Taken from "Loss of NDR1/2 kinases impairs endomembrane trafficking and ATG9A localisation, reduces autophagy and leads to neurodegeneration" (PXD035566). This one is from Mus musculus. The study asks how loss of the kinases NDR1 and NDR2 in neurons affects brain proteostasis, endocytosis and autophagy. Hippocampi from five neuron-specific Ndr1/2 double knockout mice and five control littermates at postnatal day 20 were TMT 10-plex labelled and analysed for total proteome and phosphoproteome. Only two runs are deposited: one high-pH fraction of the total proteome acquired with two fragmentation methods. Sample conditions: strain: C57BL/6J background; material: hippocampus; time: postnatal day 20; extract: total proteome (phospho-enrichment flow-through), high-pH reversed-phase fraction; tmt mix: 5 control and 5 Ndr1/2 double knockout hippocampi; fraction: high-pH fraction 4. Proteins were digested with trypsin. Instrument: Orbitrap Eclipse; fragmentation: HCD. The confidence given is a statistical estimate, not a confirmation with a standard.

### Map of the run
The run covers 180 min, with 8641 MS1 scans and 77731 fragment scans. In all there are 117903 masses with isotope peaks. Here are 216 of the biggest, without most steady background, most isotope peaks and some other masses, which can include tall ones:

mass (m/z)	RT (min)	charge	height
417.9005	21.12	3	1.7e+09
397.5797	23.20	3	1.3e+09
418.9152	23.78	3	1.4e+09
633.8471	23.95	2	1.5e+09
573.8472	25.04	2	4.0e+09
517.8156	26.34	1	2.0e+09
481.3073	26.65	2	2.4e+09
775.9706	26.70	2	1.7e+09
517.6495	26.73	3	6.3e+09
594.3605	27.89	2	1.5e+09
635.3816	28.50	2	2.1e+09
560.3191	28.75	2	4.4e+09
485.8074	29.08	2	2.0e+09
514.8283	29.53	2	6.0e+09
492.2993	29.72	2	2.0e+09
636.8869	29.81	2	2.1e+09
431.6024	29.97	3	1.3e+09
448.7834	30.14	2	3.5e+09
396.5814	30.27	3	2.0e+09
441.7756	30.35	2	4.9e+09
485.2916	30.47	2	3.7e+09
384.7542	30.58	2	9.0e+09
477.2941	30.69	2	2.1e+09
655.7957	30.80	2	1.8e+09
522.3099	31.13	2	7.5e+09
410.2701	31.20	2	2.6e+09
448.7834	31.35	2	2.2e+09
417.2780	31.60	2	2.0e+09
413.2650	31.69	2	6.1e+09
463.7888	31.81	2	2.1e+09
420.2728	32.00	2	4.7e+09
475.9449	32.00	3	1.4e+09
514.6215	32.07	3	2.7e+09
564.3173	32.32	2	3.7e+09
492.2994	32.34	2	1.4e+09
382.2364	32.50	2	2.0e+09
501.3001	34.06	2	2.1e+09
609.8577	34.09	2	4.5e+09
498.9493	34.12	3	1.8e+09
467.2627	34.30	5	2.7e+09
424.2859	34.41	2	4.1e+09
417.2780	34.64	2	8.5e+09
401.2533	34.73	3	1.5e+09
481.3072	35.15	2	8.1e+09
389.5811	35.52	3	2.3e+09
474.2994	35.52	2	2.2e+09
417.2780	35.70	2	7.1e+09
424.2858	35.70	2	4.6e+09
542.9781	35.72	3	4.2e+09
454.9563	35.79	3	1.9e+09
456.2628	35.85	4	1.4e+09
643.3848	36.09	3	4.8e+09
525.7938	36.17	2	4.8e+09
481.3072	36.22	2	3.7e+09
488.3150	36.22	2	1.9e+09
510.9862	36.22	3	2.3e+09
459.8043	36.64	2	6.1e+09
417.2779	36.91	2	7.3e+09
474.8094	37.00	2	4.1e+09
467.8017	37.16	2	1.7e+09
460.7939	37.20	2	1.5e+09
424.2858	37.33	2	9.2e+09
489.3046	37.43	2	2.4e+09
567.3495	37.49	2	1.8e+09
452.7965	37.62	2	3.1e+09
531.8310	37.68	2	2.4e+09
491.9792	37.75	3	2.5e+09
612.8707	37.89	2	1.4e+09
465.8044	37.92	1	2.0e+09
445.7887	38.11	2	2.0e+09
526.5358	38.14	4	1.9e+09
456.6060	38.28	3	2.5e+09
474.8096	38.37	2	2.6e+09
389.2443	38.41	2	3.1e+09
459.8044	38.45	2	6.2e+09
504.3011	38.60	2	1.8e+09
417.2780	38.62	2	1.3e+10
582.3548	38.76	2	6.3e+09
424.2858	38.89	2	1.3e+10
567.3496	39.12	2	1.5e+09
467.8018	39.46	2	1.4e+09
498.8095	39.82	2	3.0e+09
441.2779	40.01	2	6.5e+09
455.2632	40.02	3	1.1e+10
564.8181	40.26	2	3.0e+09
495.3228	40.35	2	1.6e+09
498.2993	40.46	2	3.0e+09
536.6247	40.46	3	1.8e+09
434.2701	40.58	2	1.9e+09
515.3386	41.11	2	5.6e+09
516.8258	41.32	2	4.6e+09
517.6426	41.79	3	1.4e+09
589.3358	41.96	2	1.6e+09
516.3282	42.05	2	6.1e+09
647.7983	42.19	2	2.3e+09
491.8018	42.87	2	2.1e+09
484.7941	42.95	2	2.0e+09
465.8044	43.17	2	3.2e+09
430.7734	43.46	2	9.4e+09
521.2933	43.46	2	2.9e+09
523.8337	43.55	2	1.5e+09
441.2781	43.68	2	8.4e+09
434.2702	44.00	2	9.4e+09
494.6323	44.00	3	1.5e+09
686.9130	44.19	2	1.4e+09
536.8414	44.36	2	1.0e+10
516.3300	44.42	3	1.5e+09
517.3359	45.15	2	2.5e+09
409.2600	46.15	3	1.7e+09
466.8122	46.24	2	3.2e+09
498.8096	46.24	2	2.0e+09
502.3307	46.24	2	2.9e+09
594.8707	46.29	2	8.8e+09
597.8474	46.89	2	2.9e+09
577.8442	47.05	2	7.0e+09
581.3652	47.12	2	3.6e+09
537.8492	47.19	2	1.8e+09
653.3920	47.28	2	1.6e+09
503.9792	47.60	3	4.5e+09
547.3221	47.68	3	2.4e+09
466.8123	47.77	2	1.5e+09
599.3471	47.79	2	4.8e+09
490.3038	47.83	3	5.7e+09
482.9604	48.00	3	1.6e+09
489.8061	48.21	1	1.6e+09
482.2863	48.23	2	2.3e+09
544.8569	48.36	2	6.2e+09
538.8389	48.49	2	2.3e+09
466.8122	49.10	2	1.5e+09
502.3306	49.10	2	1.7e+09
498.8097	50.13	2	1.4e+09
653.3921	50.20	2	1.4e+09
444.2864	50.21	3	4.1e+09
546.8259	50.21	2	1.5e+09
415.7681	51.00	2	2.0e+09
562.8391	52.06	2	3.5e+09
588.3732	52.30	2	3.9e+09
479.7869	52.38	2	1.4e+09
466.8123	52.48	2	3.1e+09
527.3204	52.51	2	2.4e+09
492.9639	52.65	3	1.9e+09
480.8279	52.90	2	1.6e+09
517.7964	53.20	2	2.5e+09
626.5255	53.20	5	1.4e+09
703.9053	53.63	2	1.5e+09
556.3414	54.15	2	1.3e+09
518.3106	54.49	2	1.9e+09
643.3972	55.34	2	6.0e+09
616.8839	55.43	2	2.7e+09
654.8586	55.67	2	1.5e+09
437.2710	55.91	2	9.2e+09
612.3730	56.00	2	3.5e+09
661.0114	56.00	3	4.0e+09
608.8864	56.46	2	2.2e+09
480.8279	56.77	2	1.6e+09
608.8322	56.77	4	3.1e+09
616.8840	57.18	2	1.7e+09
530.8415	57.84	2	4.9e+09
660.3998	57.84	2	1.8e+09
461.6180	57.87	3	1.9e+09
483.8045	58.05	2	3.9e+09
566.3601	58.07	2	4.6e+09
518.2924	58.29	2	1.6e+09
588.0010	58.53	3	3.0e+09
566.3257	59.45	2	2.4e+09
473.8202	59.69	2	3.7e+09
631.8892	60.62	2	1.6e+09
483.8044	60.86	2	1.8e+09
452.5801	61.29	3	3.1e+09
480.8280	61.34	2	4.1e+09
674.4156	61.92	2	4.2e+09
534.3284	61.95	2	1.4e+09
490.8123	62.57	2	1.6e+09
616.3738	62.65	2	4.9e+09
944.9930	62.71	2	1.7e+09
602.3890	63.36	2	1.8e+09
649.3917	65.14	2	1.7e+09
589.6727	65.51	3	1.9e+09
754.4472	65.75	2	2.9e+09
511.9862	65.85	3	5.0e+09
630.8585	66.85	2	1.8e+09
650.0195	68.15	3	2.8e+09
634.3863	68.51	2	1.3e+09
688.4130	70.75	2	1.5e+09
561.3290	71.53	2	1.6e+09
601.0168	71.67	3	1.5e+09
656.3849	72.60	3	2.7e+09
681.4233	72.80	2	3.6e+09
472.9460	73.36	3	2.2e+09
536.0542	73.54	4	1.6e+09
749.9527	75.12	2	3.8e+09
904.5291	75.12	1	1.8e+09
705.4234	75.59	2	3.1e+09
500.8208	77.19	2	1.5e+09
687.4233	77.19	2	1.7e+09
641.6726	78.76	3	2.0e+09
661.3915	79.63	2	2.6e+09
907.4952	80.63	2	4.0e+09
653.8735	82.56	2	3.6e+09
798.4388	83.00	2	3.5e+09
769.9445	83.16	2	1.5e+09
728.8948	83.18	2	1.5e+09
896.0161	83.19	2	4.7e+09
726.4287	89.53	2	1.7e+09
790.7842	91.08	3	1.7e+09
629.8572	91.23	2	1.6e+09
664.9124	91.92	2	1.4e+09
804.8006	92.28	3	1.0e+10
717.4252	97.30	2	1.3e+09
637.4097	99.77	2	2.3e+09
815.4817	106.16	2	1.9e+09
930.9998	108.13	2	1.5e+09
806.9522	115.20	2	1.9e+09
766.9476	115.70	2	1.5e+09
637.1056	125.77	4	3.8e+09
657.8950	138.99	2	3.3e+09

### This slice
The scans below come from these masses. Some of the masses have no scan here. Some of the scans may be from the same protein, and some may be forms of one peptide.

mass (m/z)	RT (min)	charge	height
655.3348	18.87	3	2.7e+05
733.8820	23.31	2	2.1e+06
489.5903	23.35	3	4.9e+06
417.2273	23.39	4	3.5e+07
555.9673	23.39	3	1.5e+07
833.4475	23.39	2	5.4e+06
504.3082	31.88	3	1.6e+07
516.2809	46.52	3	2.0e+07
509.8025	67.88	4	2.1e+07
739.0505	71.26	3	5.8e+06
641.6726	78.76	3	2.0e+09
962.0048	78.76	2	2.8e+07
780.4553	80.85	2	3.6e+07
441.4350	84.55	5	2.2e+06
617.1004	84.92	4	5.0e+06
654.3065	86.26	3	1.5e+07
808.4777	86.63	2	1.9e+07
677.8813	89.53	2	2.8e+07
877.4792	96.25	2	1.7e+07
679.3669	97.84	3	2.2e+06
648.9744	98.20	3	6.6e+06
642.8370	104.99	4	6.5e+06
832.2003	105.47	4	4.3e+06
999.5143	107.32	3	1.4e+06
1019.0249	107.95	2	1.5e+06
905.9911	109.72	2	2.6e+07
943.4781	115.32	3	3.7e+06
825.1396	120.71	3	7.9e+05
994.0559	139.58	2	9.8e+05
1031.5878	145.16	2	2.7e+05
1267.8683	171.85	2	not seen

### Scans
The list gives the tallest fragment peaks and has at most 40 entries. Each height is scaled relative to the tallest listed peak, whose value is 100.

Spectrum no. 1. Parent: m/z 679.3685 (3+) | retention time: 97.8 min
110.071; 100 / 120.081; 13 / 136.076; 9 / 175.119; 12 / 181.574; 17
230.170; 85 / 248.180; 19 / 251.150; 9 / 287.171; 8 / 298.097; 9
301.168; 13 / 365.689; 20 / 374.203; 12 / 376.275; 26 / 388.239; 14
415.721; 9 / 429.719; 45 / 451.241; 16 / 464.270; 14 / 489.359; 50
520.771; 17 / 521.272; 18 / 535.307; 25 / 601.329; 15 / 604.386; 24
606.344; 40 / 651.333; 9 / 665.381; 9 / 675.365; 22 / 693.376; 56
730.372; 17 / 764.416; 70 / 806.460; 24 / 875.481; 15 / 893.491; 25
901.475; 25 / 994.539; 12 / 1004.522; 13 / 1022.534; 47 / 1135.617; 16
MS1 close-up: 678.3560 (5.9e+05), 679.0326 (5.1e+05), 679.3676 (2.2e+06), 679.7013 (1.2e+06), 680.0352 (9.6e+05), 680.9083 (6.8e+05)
First choice: [TMT6plex]-GTFASLSELHC[Carbamidomethyl]DK[TMT6plex]L (0.99)
Source protein: Hemoglobin subunit beta-1 (Hbb-b1, P02088) (or a close relative)
Annotation:
110.07  immonium H
120.08  immonium F
230.17  intact tag
251.15  LH internal
298.10  HC[Carbamidomethyl] internal
374.20  y4-NH3(2+)
388.24  b2
451.24  y5(2+)
489.36  y2
535.31  b3
604.39  y3
606.34  b4
665.38  a5
675.37  b5-H2O
693.38  b5
764.42  y4
806.46  b6
875.48  b7-H2O
893.49  b7
901.48  y5
994.54  a8
1004.52  b8-H2O
1022.53  b8
1135.62  b9

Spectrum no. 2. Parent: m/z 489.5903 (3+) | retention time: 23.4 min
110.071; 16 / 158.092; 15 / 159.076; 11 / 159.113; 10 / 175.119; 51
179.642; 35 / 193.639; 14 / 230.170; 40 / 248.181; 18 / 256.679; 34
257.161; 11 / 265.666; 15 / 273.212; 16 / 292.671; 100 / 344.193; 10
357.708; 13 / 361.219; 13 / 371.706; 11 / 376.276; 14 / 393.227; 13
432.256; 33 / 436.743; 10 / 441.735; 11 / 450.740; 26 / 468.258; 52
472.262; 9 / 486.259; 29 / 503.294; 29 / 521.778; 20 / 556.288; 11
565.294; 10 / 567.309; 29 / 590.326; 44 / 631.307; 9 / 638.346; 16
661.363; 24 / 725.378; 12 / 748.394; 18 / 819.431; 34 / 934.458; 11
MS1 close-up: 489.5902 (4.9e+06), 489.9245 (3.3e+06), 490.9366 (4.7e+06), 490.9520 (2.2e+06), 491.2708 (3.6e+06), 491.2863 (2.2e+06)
First choice: [TMT6plex]-RM[Oxidation]DASASAASVR (0.99)
Source protein: Aflatoxin B1 aldehyde reductase member 2 (Akr7a2, Q8CG76)
Annotation:
158.09  y1-NH3
175.12  y1
193.64  b1(2+)
230.17  intact tag
257.16  y2-NH3
344.19  y3-NH3
361.22  y3
432.26  y4
468.26  p-CH4SO(3+)
503.29  y5
590.33  y6
631.31  b3-NH3
661.36  y7
748.39  y8
819.43  y9
934.46  y10

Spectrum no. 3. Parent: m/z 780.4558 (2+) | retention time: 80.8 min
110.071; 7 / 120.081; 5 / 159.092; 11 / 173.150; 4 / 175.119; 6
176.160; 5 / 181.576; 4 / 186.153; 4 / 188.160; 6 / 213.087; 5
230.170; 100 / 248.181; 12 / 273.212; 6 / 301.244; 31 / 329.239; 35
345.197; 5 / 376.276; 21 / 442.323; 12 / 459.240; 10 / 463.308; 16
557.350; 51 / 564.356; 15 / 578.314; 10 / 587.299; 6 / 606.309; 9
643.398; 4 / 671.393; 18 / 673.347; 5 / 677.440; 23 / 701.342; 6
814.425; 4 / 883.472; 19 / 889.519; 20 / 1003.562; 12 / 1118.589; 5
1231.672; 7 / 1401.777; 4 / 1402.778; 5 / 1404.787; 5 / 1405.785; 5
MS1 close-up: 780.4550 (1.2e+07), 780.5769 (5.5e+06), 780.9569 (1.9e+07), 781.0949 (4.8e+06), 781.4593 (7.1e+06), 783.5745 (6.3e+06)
First choice: [TMT6plex]-VLDNPDLTSK[TMT6plex] (0.99)
Source protein: Connector enhancer of kinase suppressor of ras 2 (Cnksr2, Q80YA9)
Annotation:
213.09  PD internal
230.17  intact tag
301.24  a1
329.24  b1
376.28  y1
442.32  b2
463.31  y2
557.35  b3
564.36  y3
643.40  a4
671.39  b4
677.44  y4
883.47  b6
889.52  y6
1003.56  y7
1118.59  y8
1231.67  y9

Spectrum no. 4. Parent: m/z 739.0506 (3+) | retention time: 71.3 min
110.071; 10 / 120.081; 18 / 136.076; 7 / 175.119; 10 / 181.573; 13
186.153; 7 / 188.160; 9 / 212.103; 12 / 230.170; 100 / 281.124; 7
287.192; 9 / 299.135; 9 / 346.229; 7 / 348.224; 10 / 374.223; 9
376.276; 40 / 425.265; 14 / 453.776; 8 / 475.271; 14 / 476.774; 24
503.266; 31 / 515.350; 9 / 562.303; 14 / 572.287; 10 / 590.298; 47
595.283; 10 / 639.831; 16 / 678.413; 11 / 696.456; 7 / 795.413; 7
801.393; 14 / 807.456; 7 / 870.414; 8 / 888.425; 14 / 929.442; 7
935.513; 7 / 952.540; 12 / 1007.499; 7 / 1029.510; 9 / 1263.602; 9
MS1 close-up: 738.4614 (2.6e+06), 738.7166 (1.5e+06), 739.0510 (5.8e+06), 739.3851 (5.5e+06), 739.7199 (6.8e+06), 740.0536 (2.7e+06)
First choice: [TMT6plex]-GSESPNSFLDQEYRK[TMT6plex] (0.99)
Source protein: Connector enhancer of kinase suppressor of ras 2 (Cnksr2, Q80YA9)
Annotation:
120.08  immonium F
136.08  immonium Y
212.10  PN internal
230.17  intact tag
281.12  SPN-H2O internal
287.19  b1
299.14  SPN internal
346.23  a2
348.22  y3(2+)
374.22  b2
376.28  y1
475.27  a3
476.77  y5(2+)
503.27  b3
515.35  y2-NH3
562.30  a4
572.29  b4-H2O
590.30  b4
678.41  y3-NH3
801.39  b6
807.46  y4-NH3
870.41  b7-H2O
888.43  b7
935.51  y5-NH3
952.54  y5
1263.60  b10

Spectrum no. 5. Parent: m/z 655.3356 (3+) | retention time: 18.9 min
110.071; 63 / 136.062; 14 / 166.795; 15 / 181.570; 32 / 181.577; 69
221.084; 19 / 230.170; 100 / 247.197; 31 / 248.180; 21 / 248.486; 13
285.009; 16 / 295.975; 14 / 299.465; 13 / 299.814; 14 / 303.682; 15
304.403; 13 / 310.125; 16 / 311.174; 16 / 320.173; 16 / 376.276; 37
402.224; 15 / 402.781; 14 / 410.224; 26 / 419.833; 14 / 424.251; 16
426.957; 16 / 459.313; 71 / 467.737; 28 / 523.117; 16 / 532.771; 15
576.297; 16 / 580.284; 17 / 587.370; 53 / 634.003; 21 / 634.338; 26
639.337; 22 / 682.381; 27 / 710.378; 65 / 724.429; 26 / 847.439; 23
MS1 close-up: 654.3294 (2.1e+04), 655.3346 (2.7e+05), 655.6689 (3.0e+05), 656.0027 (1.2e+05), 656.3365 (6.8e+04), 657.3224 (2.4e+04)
First choice: [TMT6plex]-GHASGAHSNQHQM[Oxidation]K[TMT6plex] (0.70)
Source protein: Dystrobrevin beta (Dtnb, O70585), if the peptide is right
Annotation:
110.07  immonium H
230.17  intact tag
311.17  b5-H2O(2+)
320.17  b5(2+)
376.28  y1
424.25  b2
459.31  y2-CH4SO
467.74  b8(2+)
580.28  b10-NH3(2+)
587.37  y3-CH4SO
634.00  p-CH4SO(3+)
634.34  y3-NH3
639.34  b5
682.38  a6
710.38  b6
724.43  y4-CH4SO
847.44  b7

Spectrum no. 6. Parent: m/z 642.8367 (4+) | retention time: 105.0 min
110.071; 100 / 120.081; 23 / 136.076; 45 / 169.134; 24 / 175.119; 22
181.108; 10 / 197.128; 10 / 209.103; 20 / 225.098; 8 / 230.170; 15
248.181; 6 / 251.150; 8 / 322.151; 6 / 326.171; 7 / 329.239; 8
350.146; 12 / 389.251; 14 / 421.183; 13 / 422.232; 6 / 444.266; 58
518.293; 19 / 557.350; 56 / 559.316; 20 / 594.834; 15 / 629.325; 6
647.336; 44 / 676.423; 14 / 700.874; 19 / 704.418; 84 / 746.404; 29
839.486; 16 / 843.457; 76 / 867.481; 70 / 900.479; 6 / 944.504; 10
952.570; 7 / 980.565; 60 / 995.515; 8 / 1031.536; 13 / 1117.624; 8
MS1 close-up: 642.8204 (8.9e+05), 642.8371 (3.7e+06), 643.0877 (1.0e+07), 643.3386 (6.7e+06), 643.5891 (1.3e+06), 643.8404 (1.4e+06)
First choice: [TMT6plex]-VDLFYLHAPDHSTPVEETLR (0.99)
Source protein: Aflatoxin B1 aldehyde reductase member 2 (Akr7a2, Q8CG76)
Annotation:
110.07  immonium H
120.08  immonium F
136.08  immonium Y
169.13  PV-CO internal
175.12  y1
181.11  HA-CO internal
197.13  PV internal
209.10  HA internal
225.10  HS internal
230.17  intact tag
251.15  LH internal
326.17  PVE internal
329.24  b1
350.15  PDH internal
389.25  y3
421.18  HAPD internal
422.23  y7(2+)
444.27  b2
518.29  y4
557.35  b3
559.32  b7(2+)
594.83  b8(2+)
629.33  y5-H2O
647.34  y5
676.42  a4
700.87  b10(2+)
704.42  b4
746.40  y6
839.49  a5
843.46  y7
867.48  b5
944.50  y8
952.57  a6
980.57  b6
1031.54  y9
1117.62  b7

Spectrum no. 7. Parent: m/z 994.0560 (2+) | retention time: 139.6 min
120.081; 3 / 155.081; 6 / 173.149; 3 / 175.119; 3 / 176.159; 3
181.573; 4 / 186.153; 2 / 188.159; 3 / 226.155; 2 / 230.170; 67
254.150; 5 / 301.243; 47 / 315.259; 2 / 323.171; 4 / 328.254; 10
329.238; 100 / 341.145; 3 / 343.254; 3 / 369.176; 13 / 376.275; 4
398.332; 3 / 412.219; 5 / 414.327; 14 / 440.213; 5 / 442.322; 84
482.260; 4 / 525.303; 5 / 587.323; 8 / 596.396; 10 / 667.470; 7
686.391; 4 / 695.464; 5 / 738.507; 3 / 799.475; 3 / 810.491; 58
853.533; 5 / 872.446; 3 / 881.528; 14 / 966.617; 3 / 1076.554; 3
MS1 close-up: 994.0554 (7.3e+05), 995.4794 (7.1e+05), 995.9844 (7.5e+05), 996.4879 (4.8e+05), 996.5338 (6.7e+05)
First choice: [TMT6plex]-LEDVLIPEQQFTLGR (0.90)
Source protein: Tyrosine-protein kinase receptor TYRO3 (Tyro3, P55144)
Annotation:
120.08  immonium F
175.12  y1
230.17  intact tag
315.26  a1
343.25  b1
587.32  b3
686.39  b4
799.48  b5

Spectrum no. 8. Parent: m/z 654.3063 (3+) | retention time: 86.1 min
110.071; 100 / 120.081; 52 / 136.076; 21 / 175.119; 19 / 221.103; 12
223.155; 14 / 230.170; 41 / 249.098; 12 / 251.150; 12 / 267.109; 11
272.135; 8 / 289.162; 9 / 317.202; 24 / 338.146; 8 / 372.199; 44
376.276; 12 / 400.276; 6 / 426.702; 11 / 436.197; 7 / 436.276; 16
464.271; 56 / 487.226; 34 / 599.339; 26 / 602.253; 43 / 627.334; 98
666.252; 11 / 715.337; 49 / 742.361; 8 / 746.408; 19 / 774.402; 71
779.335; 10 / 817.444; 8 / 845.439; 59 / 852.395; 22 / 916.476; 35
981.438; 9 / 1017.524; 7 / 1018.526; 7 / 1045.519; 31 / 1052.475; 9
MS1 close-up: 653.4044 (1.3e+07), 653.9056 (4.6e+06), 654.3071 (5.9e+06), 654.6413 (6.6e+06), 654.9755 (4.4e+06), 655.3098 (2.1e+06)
First choice: [TMT6plex]-SFYFAAEHLDDM[Oxidation]NR (0.99)
Source protein: Connector enhancer of kinase suppressor of ras 2 (Cnksr2, Q80YA9)
Annotation:
110.07  immonium H
120.08  immonium F
136.08  immonium Y
175.12  y1
223.16  HL-CO internal
230.17  intact tag
251.15  HL internal
267.11  y4-H2O(2+)
272.14  y2-NH3
289.16  y2
317.20  b1
338.15  AEH internal
372.20  y3-CH4SO
436.20  y3
436.28  a2
464.27  b2
487.23  y4-CH4SO
599.34  a3
602.25  y5-CH4SO
627.33  b3
666.25  y5
715.34  y6-CH4SO
746.41  a4
774.40  b4
779.34  y6
817.44  a5
845.44  b5
852.40  y7-CH4SO
916.48  b6
981.44  y8-CH4SO
1017.52  a7
1018.53  a7 isotope
1045.52  b7
1052.48  y9-CH4SO

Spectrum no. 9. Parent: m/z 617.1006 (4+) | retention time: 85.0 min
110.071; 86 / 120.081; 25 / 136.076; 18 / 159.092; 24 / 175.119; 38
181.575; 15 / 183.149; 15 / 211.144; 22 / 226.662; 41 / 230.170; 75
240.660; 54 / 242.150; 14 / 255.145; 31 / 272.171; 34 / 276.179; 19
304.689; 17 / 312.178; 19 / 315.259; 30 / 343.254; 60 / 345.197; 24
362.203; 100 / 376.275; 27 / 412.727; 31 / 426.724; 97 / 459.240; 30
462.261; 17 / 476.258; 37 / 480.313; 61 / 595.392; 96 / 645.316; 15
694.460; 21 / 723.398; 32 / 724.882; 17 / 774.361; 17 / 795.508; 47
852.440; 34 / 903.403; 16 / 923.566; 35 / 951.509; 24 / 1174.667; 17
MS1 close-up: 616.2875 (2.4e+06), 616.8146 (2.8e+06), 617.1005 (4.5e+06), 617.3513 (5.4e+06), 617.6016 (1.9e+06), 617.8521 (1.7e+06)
First choice: [TMT6plex]-IHAGDEVIQVNHQTVPLIPR (0.99)
Source protein: a variant or close relative of Connector enhancer of kinase suppressor of ras 2 (Cnksr2, Q80YA9)
Annotation:
110.07  immonium H
175.12  y1
183.15  PL-CO internal
211.14  PL internal
230.17  intact tag
240.66  b2(2+)
242.15  IQ internal
255.15  y2-NH3
272.17  y2
276.18  b3(2+)
304.69  b4(2+)
315.26  a1
343.25  b1
362.20  b5(2+)
426.72  b6(2+)
476.26  b7(2+)
480.31  b2
595.39  y5
694.46  y6
723.40  b5
795.51  y7
852.44  b6
923.57  y8
951.51  b7
1174.67  y10

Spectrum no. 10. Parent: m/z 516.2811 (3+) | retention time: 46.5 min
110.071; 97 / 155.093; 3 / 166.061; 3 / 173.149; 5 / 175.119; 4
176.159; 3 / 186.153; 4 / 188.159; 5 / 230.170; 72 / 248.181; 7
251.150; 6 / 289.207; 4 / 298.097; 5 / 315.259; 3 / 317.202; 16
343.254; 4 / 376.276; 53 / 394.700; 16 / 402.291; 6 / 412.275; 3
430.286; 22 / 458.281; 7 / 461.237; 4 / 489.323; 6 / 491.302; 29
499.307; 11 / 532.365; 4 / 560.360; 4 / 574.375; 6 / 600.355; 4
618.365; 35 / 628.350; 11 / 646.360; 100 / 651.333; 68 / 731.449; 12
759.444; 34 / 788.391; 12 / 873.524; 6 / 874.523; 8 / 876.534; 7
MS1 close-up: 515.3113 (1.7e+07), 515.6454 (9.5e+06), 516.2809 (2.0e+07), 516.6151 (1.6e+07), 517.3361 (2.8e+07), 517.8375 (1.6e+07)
First choice: [TMT6plex]-SLSELHC[Carbamidomethyl]DK[TMT6plex] (0.99)
Source protein: Hemoglobin subunit beta-1 (Hbb-b1, P02088) (or a close relative)
Annotation:
110.07  immonium H
230.17  intact tag
251.15  LH internal
289.21  a1
298.10  HC[Carbamidomethyl] internal
317.20  b1
376.28  y1
394.70  y4(2+)
402.29  a2
412.28  b2-H2O
430.29  b2
489.32  a3
491.30  y2
499.31  b3-H2O
618.37  a4
628.35  b4-H2O
646.36  b4
651.33  y3
731.45  a5
759.44  b5
788.39  y4

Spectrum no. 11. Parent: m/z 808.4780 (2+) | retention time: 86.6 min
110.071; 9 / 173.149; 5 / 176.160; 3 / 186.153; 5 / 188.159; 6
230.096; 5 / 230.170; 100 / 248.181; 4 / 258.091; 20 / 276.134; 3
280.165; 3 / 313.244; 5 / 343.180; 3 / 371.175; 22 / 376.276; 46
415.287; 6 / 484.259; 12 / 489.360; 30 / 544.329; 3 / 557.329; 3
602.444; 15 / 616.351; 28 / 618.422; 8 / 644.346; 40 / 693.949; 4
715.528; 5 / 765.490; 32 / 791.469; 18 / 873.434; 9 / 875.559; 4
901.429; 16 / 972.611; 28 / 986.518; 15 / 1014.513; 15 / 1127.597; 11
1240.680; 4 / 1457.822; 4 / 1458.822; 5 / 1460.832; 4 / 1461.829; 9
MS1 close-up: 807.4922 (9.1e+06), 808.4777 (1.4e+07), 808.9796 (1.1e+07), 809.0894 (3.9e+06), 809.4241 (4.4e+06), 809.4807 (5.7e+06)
First choice: not identified

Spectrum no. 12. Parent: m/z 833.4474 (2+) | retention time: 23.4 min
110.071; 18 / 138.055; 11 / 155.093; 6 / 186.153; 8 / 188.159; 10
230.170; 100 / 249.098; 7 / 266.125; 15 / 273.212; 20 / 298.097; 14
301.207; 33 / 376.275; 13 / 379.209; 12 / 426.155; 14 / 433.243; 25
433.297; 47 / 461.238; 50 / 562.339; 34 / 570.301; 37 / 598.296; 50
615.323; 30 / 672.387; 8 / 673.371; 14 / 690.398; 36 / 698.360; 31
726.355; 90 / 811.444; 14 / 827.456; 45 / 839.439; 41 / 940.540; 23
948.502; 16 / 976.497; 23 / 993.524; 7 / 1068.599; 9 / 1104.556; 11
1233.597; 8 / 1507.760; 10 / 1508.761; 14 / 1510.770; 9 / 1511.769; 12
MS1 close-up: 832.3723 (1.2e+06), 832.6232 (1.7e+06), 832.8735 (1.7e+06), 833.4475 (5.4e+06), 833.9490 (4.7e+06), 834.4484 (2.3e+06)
First choice: [TMT6plex]-AC[Carbamidomethyl]HQLHQEGK[TMT6plex] (0.99)
Source protein: Aflatoxin B1 aldehyde reductase member 2 (Akr7a2, Q8CG76)
Annotation:
110.07  immonium H
230.17  intact tag
266.13  HQ internal
273.21  a1
298.10  C[Carbamidomethyl]H internal
301.21  b1
376.28  y1
379.21  HQL internal
426.16  C[Carbamidomethyl]HQ internal
433.24  a2
433.30  y2
461.24  b2
562.34  y3
570.30  a3
598.30  b3
672.39  y4-H2O
673.37  y4-NH3
690.40  y4
698.36  a4
726.36  b4
811.44  a5
827.46  y5
839.44  b5
940.54  y6
948.50  a6
976.50  b6
1068.60  y7
1104.56  b7
1233.60  b8

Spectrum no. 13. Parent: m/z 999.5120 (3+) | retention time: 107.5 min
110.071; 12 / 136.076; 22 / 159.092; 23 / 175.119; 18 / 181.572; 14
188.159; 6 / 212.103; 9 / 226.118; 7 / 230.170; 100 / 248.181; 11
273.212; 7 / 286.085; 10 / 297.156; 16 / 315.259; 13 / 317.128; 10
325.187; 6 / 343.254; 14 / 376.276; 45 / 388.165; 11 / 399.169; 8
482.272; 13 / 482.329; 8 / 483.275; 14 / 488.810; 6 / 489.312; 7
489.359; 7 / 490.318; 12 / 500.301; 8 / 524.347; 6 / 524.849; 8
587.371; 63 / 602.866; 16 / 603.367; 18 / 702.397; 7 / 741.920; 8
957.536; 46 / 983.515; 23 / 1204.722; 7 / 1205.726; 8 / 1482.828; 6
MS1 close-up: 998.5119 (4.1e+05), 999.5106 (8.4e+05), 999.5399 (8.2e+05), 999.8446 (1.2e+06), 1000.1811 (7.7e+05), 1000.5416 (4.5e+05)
First choice: [TMT6plex]-LRPISM[Oxidation]PVEYNWVGDYEDPNK[TMT6plex] (0.90)
Source protein: Connector enhancer of kinase suppressor of ras 2 (Cnksr2, Q80YA9)
Annotation:
136.08  immonium Y
159.09  immonium W
230.17  intact tag
315.26  a1
343.25  b1
376.28  y1
482.33  b2-NH3
490.32  y2
587.37  y3
702.40  y4
1204.72  b9-CH4SO
1205.73  b9-CH4SO isotope

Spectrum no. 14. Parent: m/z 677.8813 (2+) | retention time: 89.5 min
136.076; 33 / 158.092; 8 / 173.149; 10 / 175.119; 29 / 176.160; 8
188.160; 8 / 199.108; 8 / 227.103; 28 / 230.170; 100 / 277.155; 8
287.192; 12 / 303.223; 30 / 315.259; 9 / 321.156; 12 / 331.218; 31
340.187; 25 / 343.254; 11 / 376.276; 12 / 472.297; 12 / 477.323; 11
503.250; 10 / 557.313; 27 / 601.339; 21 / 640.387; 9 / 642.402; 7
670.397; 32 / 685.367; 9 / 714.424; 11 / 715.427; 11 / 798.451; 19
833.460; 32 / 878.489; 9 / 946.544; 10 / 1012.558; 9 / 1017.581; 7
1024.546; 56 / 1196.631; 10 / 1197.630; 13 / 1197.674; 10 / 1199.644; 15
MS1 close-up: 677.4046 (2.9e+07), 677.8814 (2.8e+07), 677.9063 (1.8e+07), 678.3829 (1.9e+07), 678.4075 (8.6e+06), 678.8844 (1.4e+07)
First choice: [TMT6plex]-TPEIYLAYR (0.99)
Source protein: SWI/SNF complex subunit SMARCC2 (Smarcc2, Q6PDG5) (or a close relative)
Annotation:
136.08  immonium Y
158.09  y1-NH3
175.12  y1
199.11  PE-CO internal
227.10  PE internal
230.17  intact tag
277.16  IY internal
303.22  a1
321.16  y2-NH3
331.22  b1
340.19  PEI internal
503.25  PEIY internal
557.31  b3
642.40  a4
670.40  b4
685.37  y5
798.45  y6
833.46  b5
946.54  b6
1017.58  b7
1024.55  y8

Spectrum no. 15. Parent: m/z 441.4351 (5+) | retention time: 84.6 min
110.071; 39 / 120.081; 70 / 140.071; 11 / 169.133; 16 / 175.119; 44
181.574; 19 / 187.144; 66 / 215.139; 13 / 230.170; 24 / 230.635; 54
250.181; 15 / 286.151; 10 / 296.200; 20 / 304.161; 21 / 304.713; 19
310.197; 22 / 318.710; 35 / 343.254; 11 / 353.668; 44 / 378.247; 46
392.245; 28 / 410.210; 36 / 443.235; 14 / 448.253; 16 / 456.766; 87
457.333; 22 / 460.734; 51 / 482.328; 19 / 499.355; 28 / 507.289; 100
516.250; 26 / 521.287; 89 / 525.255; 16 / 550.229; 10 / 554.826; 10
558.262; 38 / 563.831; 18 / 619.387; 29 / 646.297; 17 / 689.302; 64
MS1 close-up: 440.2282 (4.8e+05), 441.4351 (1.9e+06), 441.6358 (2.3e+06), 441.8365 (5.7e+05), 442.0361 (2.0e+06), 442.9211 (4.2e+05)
First choice: [TMT6plex]-LRHFEELETIMDRER (0.99)
Source protein: SWI/SNF complex subunit SMARCC2 (Smarcc2, Q6PDG5)
Annotation:
110.07  immonium H
120.08  immonium F
175.12  y1
187.14  TI-CO internal
215.14  TI internal
230.17  intact tag
230.64  y3(2+)
250.18  b2(2+)
286.15  y2-H2O
304.16  y2
310.20  b3-NH3(2+)
318.71  b3(2+)
343.25  b1
353.67  y5(2+)
392.25  b4(2+)
410.21  y6(2+)
443.24  y3-NH3
448.25  b5-NH3(2+)
456.77  b5(2+)
460.73  y7(2+)
482.33  b2-NH3
499.36  b2
516.25  y8-H2O(2+)
521.29  b6(2+)
525.26  y8(2+)
558.26  y4-NH3
619.39  b3-NH3
689.30  y5-NH3

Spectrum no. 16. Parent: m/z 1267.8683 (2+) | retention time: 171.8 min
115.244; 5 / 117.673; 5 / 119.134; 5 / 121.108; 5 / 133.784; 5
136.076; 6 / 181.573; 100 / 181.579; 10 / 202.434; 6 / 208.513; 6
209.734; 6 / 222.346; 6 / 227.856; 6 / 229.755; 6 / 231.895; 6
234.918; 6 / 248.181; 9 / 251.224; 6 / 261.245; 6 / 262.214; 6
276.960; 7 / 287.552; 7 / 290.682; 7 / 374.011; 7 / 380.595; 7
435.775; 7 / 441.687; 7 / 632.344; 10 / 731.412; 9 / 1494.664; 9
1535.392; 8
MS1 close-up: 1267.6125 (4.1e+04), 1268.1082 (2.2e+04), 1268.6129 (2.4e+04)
First choice: unassigned

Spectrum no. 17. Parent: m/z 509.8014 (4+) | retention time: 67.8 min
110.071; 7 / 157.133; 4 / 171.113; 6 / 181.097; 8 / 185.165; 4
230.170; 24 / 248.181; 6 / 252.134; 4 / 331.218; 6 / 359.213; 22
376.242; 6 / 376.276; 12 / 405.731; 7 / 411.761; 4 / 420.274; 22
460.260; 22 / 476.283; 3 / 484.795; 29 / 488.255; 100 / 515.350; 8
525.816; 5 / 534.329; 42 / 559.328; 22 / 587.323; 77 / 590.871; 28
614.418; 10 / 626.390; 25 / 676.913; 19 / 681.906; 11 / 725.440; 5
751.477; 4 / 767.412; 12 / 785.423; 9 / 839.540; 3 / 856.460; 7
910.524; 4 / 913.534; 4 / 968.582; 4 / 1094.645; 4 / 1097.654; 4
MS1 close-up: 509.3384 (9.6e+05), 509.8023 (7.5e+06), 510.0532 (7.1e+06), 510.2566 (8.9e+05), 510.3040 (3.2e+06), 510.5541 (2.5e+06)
First choice: [TMT6plex]-EEVPTALVEAHVRK[TMT6plex] (0.99)
Source protein: SWI/SNF complex subunit SMARCC2 (Smarcc2, Q6PDG5)
Annotation:
110.07  immonium H
230.17  intact tag
331.22  a1
359.21  b1
376.24  y4-NH3(2+)
376.28  y1
411.76  y5-NH3(2+)
420.27  y5(2+)
460.26  a2
476.28  y6-NH3(2+)
484.80  y6(2+)
488.26  b2
515.35  y2-NH3
525.82  y7-NH3(2+)
534.33  y7(2+)
559.33  a3
587.32  b3
590.87  y8(2+)
614.42  y3-NH3
626.39  y9(2+)
676.91  y10(2+)
725.44  y11(2+)
751.48  y4-NH3
767.41  b5-H2O
785.42  b5
839.54  y5
856.46  b6
968.58  y6

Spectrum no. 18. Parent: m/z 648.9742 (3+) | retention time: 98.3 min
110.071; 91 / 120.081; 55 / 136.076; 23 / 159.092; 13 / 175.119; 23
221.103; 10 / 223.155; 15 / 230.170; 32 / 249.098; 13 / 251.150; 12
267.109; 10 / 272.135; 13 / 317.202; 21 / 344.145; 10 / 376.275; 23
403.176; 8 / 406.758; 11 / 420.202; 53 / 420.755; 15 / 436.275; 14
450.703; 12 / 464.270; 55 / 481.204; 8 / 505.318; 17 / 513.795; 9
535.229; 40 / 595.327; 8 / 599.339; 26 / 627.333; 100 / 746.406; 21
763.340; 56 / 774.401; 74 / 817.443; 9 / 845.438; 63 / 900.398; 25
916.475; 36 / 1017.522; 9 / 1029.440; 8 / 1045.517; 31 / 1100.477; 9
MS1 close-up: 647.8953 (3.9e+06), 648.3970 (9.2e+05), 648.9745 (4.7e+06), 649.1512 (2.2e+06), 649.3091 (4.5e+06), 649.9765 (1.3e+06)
Compared with scan 8, this peptide measures about 16.00 Da lighter. Recurring here: that scan's b1, b2, b3, b4, b5, b6, b7 and y1. Shifted by that mass: that scan's y3 to 420.20, y6 to 763.34.
First choice: [TMT6plex]-SFYFAAEHLDDMNR (0.99)
Source protein: Connector enhancer of kinase suppressor of ras 2 (Cnksr2, Q80YA9)
Annotation:
110.07  immonium H
120.08  immonium F
136.08  immonium Y
175.12  y1
223.16  HL-CO internal
230.17  intact tag
249.10  EH-H2O internal
251.15  HL internal
267.11  EH internal
272.14  y2-NH3
317.20  b1
344.15  LDD internal
403.18  y3-NH3
420.20  y3
436.28  a2
450.70  y7(2+)
464.27  b2
481.20  HLDD internal
535.23  y4
599.34  a3
627.33  b3
746.41  a4
763.34  y6
774.40  b4
817.44  a5
845.44  b5
900.40  y7
916.48  b6
1017.52  a7
1029.44  y8
1045.52  b7
1100.48  y9

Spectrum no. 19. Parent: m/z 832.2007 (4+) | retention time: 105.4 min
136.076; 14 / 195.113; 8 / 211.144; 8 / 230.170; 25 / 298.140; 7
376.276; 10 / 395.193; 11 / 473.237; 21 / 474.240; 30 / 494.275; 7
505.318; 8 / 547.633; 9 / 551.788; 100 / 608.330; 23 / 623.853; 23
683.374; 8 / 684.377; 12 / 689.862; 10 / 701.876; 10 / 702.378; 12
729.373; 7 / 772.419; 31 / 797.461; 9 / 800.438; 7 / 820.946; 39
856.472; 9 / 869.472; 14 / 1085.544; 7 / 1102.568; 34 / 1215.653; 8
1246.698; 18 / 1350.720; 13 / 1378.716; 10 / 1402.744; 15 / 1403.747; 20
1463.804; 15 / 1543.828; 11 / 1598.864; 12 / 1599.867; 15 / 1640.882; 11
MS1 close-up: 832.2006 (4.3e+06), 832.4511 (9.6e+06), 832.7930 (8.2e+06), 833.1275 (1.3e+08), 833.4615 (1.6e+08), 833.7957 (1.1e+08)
First choice: [TMT6plex]-RDSSALQDLYIPPPPAEPYIPRDEK[TMT6plex] (0.90)
Source protein: Connector enhancer of kinase suppressor of ras 2 (Cnksr2, Q80YA9)
Annotation:
136.08  immonium Y
195.11  PP internal
211.14  IP internal
230.17  intact tag
298.14  PAE internal
376.28  y1
395.19  PPAE internal
494.28  b7(2+)
505.32  y2
547.63  y12(3+)
551.79  b8(2+)
608.33  b9(2+)
623.85  y8(2+)
689.86  b10(2+)
729.37  b5-NH3
772.42  y11(2+)
820.95  y12(2+)
856.47  y5-NH3
869.47  y13(2+)
1085.54  b8-NH3
1102.57  b8
1215.65  b9
1246.70  y8
1350.72  a10
1378.72  b10
1543.83  y11
1640.88  y12
Probable co-eluting peptide: [TMT6plex]-EDPLLTPVPASENPFREK[TMT6plex] (3+), giving b2 474.24, b4 684.38, b5 797.46, y10 1403.75, y12 1599.87

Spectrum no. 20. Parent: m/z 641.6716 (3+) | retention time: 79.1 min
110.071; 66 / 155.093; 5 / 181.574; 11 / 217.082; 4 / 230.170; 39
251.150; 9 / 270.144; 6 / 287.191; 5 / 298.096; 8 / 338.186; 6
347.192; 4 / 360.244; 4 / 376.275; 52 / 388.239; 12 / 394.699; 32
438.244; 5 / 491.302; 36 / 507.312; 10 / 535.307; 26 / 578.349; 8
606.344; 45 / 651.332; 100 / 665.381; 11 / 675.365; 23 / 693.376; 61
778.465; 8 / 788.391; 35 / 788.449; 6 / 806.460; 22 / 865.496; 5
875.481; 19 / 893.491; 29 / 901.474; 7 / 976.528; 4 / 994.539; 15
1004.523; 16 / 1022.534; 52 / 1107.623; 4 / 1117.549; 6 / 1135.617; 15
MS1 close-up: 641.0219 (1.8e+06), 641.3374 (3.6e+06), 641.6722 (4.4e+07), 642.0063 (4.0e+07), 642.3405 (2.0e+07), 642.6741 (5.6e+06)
Relative to scan 1, the neutral mass is about 113.09 Da lighter. Recurring here: scan 1's b2, b3, b4, b5, b6, b7, b8 and b9. Shifted by that mass, divided by the ion's charge: scan 1's y2 to 376.28 (y1 here), y3 to 491.30 (y2 here), y4 to 651.33 (y3 here), y5 to 788.39 (y4 here), y5(2+) to 394.70 (y4(2+) here).
First choice: [TMT6plex]-GTFASLSELHC[Carbamidomethyl]DK[TMT6plex] (0.99)
Source protein: Hemoglobin subunit beta-1 (Hbb-b1, P02088) (or a close relative)
Annotation:
110.07  immonium H
217.08  SE internal
230.17  intact tag
251.15  LH internal
287.19  b1
298.10  HC[Carbamidomethyl] internal
360.24  a2
376.28  y1
388.24  b2
394.70  y4(2+)
491.30  y2
507.31  a3
535.31  b3
578.35  a4
606.34  b4
651.33  y3
665.38  a5
675.37  b5-H2O
693.38  b5
778.47  a6
788.39  y4
788.45  b6-H2O
806.46  b6
865.50  a7
875.48  b7-H2O
893.49  b7
901.47  y5
994.54  a8
1004.52  b8-H2O
1022.53  b8
1107.62  a9
1117.55  y7
1135.62  b9

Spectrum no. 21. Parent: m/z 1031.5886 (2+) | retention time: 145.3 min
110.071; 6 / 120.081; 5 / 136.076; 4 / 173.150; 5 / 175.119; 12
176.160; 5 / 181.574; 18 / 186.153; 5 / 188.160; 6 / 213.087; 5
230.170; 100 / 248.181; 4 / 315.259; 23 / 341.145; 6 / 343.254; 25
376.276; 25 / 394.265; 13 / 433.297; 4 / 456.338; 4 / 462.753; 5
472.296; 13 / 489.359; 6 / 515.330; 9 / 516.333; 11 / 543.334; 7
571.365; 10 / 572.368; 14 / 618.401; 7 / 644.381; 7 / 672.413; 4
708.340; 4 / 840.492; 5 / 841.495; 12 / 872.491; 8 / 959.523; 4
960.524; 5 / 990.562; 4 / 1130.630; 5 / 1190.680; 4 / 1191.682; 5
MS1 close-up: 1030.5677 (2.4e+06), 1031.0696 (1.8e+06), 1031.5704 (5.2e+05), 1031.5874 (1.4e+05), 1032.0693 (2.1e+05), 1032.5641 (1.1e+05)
First choice: [TMT6plex]-IEATLDSLGISDELK[TMT6plex] (0.99)
Source protein: Tyrosine-protein kinase receptor TYRO3 (Tyro3, P55144)
Annotation:
230.17  intact tag
315.26  a1
343.25  b1
376.28  y1
472.30  b2
489.36  y2
543.33  b3
618.40  y3
644.38  b4
872.49  b6
959.52  b7
960.52  b7 isotope
990.56  y7
1190.68  y9
1191.68  y9 isotope

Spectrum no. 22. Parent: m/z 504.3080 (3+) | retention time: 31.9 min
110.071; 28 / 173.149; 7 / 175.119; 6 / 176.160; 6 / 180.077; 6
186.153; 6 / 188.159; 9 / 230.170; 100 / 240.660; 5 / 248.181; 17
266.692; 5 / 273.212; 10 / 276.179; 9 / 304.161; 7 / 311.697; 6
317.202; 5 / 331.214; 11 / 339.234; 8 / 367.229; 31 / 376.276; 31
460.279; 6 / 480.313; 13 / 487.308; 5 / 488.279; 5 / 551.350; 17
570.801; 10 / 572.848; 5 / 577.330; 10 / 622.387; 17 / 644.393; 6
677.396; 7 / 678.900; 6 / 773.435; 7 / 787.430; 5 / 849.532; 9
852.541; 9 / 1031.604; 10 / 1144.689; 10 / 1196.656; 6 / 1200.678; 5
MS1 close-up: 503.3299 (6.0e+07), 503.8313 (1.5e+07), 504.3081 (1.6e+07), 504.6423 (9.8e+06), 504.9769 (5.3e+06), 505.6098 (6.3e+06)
First choice: [TMT6plex]-HLAAVEERK[TMT6plex] (0.99)
Source protein: SWI/SNF complex subunit SMARCC2 (Smarcc2, Q6PDG5) (or a close relative)
Annotation:
110.07  immonium H
230.17  intact tag
240.66  b2(2+)
266.69  y2(2+)
276.18  b3(2+)
311.70  b4(2+)
331.21  y3(2+)
339.23  a1
367.23  b1
376.28  y1
480.31  b2
551.35  b3
572.85  y8(2+)
622.39  b4
644.39  y3-NH3
773.44  y4-NH3
1031.60  y7
1144.69  y8

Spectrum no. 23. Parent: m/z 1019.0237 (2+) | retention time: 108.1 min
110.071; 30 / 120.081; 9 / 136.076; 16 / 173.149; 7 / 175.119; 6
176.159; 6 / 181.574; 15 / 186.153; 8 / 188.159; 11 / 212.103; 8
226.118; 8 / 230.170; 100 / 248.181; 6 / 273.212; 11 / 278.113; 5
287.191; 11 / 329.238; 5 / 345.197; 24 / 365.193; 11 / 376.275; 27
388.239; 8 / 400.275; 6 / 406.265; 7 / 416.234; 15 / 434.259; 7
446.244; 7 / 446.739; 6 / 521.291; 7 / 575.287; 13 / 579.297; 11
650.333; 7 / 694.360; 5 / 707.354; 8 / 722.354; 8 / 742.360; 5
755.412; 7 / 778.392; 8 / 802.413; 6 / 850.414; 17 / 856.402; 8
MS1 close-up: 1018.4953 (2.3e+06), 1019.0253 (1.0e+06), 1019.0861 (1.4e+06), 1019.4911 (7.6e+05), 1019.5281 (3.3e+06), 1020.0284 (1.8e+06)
First choice: [TMT6plex]-DAYYNLC[Carbamidomethyl]LPQRPNAL (0.90)
Source protein: Ufm1-specific protease 2 (Ufsp2, Q99K23)
Annotation:
136.08  immonium Y
230.17  intact tag
345.20  b1
388.24  a2
416.23  b2
579.30  b3
742.36  b4
856.40  b5
Probable co-eluting peptide: [TMT6plex]-GFSEGAASTFDYSLK[TMT6plex] (2+), giving y1 376.28, b2 434.26, b3 521.29, b4 650.33, b5 707.35, b6 778.39

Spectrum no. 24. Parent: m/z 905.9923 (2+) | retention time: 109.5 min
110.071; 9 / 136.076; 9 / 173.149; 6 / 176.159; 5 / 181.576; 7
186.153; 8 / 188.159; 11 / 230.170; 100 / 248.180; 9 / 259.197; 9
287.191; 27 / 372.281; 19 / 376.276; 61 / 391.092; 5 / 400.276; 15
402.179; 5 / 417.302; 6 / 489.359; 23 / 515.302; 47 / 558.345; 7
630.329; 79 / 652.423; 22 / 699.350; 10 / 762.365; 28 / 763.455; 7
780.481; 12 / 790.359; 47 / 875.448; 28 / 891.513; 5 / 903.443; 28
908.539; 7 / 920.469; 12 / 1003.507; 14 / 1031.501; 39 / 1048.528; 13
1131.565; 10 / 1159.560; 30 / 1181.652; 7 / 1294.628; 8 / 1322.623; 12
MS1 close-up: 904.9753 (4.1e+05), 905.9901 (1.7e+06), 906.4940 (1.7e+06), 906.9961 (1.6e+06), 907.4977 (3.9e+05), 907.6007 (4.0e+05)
First choice: [TMT6plex]-GLDDC[Carbamidomethyl]LQQYIK[TMT6plex] (0.99)
Source protein: Connector enhancer of kinase suppressor of ras 2 (Cnksr2, Q80YA9)
Annotation:
136.08  immonium Y
230.17  intact tag
259.20  a1
287.19  b1
372.28  a2
376.28  y1
391.09  DDC[Carbamidomethyl] internal
400.28  b2
402.18  C[Carbamidomethyl]LQ internal
489.36  y2
515.30  b3
630.33  b4
652.42  y3
762.37  a5
763.46  y4-NH3
780.48  y4
790.36  b5
875.45  a6
891.51  y5-NH3
903.44  b6
908.54  y5
1003.51  a7
1031.50  b7
1131.57  a8
1159.56  b8
1181.65  y7
1294.63  a9
1322.62  b9

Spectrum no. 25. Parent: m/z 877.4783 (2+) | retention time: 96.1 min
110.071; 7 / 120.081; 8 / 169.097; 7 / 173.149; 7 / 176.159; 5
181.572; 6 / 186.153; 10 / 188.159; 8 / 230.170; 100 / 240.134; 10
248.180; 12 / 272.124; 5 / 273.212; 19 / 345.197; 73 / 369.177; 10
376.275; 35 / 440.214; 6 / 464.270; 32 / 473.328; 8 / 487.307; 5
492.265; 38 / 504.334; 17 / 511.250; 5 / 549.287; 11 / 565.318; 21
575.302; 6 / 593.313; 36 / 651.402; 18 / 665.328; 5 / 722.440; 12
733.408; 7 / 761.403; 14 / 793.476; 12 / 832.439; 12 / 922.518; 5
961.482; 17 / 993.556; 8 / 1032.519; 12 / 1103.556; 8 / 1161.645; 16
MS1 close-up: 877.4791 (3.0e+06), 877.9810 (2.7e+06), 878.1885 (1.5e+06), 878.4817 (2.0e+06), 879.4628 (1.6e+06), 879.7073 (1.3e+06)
First choice: [TMT6plex]-DFTPAAQ[Deamidated]AAFQK[TMT6plex] (0.99)
Source protein: Hemoglobin subunit beta-1 (Hbb-b1, P02088) (or a close relative)
Annotation:
120.08  immonium F
169.10  PA internal
230.17  intact tag
240.13  PAA internal
272.12  AAQ[Deamidated] internal
345.20  b1
369.18  PAAQ[Deamidated] internal
376.28  y1
440.21  PAAQ[Deamidated]A internal
464.27  a2
487.31  y2-NH3
492.27  b2
504.33  y2
511.25  PAAQ[Deamidated]AA internal
565.32  a3
575.30  b3-H2O
593.31  b3
651.40  y3
722.44  y4
733.41  a5
761.40  b5
793.48  y5
832.44  b6
922.52  y6
961.48  b7
993.56  y7
1032.52  b8
1103.56  b9
1161.65  y9

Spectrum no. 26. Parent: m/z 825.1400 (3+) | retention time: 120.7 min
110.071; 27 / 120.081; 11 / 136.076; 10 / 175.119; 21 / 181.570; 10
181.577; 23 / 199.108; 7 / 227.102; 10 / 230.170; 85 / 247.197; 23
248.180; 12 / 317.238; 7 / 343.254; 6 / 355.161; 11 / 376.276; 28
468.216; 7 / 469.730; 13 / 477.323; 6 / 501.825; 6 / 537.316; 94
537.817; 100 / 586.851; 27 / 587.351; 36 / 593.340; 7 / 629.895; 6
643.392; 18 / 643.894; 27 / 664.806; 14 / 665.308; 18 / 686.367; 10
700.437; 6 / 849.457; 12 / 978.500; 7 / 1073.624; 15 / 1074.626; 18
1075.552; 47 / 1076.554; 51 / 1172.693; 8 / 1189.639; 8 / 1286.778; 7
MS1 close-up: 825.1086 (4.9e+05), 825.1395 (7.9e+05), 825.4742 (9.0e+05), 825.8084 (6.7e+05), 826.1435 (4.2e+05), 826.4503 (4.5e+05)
Compared with scan 7, the neutral mass is about 486.30 Da heavier. Recurring here: that scan's y1. Shifted by that mass: scan 7's b3 to 1073.62 (b5 here), b4 to 1172.69 (b6 here).
First choice: [TMT6plex]-EK[TMT6plex]LEDVLIPEQQFTLGR (0.99)
Source protein: Tyrosine-protein kinase receptor TYRO3 (Tyro3, P55144)
Annotation:
120.08  immonium F
175.12  y1
230.17  intact tag
355.16  PEQ internal
537.32  b5(2+)
537.82  b5(2+) isotope
586.85  b6(2+)
587.35  b6(2+) isotope
593.34  y5
643.39  b7(2+)
643.89  b7(2+) isotope
849.46  y7
978.50  y8
1073.62  b5
1074.63  b5 isotope
1075.55  y9
1076.55  y9 isotope
1172.69  b6

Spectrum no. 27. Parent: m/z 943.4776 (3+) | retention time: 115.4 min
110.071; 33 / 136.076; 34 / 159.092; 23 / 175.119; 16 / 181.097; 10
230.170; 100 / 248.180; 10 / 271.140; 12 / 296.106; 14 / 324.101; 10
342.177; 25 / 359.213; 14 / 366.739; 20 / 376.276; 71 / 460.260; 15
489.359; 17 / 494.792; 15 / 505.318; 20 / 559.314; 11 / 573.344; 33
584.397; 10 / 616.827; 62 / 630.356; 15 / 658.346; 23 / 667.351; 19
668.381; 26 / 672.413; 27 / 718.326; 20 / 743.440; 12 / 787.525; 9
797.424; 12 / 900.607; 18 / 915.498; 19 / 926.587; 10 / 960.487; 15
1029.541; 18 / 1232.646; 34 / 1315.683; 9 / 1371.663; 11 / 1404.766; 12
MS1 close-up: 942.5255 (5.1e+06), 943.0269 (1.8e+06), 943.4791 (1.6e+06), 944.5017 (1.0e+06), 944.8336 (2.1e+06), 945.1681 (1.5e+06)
First choice: [TMT6plex]-RFNIVEEDTVLYC[Carbamidomethyl]YEYEK[TMT6plex] (0.99)
Source protein: Connector enhancer of kinase suppressor of ras 2 (Cnksr2, Q80YA9)
Annotation:
136.08  immonium Y
230.17  intact tag
296.11  YC[Carbamidomethyl]-CO internal
324.10  YC[Carbamidomethyl] internal
376.28  y1
494.79  b6(2+)
505.32  y2
559.31  b7(2+)
616.83  b8(2+)
630.36  b3-NH3
658.35  b9-H2O(2+)
667.35  b9(2+)
668.38  y3
743.44  b4-NH3
797.42  y4
960.49  y5
1232.65  b8
1315.68  b9-H2O

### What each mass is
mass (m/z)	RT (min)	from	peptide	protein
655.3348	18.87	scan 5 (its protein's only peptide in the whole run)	[TMT6plex]-GHASGAHSNQHQM[Oxidation]K[TMT6plex] (uncertain)	Dtnb, if the peptide is right (rests on one peptide)
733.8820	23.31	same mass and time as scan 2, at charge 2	[TMT6plex]-RM[Oxidation]DASASAASVR	Akr7a2
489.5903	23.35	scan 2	[TMT6plex]-RM[Oxidation]DASASAASVR	Akr7a2
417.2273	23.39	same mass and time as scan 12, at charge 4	[TMT6plex]-AC[Carbamidomethyl]HQLHQEGK[TMT6plex]	Akr7a2
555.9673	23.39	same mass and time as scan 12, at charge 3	[TMT6plex]-AC[Carbamidomethyl]HQLHQEGK[TMT6plex]	Akr7a2
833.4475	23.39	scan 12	[TMT6plex]-AC[Carbamidomethyl]HQLHQEGK[TMT6plex]	Akr7a2
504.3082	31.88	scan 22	[TMT6plex]-HLAAVEERK[TMT6plex]	Smarcc2 (or a close relative)
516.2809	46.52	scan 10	[TMT6plex]-SLSELHC[Carbamidomethyl]DK[TMT6plex]	Hbb-b1 (or a close relative)
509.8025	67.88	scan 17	[TMT6plex]-EEVPTALVEAHVRK[TMT6plex]	Smarcc2
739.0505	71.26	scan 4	[TMT6plex]-GSESPNSFLDQEYRK[TMT6plex]	Cnksr2
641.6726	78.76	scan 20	[TMT6plex]-GTFASLSELHC[Carbamidomethyl]DK[TMT6plex]	Hbb-b1 (or a close relative)
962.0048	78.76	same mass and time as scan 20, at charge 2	[TMT6plex]-GTFASLSELHC[Carbamidomethyl]DK[TMT6plex]	Hbb-b1 (or a close relative)
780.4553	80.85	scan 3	[TMT6plex]-VLDNPDLTSK[TMT6plex]	Cnksr2
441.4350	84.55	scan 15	[TMT6plex]-LRHFEELETIMDRER	Smarcc2
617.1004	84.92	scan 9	[TMT6plex]-IHAGDEVIQVNHQTVPLIPR	a variant or close relative of Cnksr2
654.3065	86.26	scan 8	[TMT6plex]-SFYFAAEHLDDM[Oxidation]NR	Cnksr2
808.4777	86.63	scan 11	unlabelled	-
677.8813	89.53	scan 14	[TMT6plex]-TPEIYLAYR	Smarcc2 (or a close relative)
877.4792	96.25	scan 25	[TMT6plex]-DFTPAAQ[Deamidated]AAFQK[TMT6plex]	Hbb-b1 (or a close relative)
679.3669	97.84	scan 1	[TMT6plex]-GTFASLSELHC[Carbamidomethyl]DK[TMT6plex]L	Hbb-b1 (or a close relative)
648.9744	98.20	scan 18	[TMT6plex]-SFYFAAEHLDDMNR	Cnksr2
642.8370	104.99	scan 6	[TMT6plex]-VDLFYLHAPDHSTPVEETLR	Akr7a2
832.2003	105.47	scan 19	[TMT6plex]-RDSSALQDLYIPPPPAEPYIPRDEK[TMT6plex]	Cnksr2
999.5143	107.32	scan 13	[TMT6plex]-LRPISM[Oxidation]PVEYNWVGDYEDPNK[TMT6plex]	Cnksr2
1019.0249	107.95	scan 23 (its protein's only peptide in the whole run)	[TMT6plex]-DAYYNLC[Carbamidomethyl]LPQRPNAL	Ufsp2 (rests on one peptide)
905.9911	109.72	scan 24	[TMT6plex]-GLDDC[Carbamidomethyl]LQQYIK[TMT6plex]	Cnksr2
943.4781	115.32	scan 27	[TMT6plex]-RFNIVEEDTVLYC[Carbamidomethyl]YEYEK[TMT6plex]	Cnksr2
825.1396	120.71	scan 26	[TMT6plex]-EK[TMT6plex]LEDVLIPEQQFTLGR	Tyro3
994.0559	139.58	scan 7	[TMT6plex]-LEDVLIPEQQFTLGR	Tyro3
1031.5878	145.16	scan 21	[TMT6plex]-IEATLDSLGISDELK[TMT6plex]	Tyro3
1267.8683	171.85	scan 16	unlabelled	-

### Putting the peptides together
- Scans 1, 10, 20 and 25: 4 peptides of Hemoglobin subunit beta-1 (Hbb-b1, P02088). These scans cover residues 84-97 and 122-133 of its 147 residues. Each could also come from a close relative.
- Scans 2, 6 and 12: 3 peptides of Aflatoxin B1 aldehyde reductase member 2 (Akr7a2, Q8CG76). These scans cover residues 58-69 and 143-172 of its 367 residues.
- Scans 3, 4, 8, 9, 13, 18, 19, 24 and 27: 8 peptides of Connector enhancer of kinase suppressor of ras 2 (Cnksr2, Q80YA9) or of its close relatives.
- Scans 7, 21 and 26: 3 peptides of Tyrosine-protein kinase receptor TYRO3 (Tyro3, P55144). These scans cover residues 481-512 of its 880 residues.
- Scans 14, 15, 17 and 22: 4 peptides of SWI/SNF complex subunit SMARCC2 (Smarcc2, Q6PDG5). These scans cover residues 458-466, 705-718, 875-883 and 903-917 of its 1213 residues. 2 of the peptides could also come from a close relative.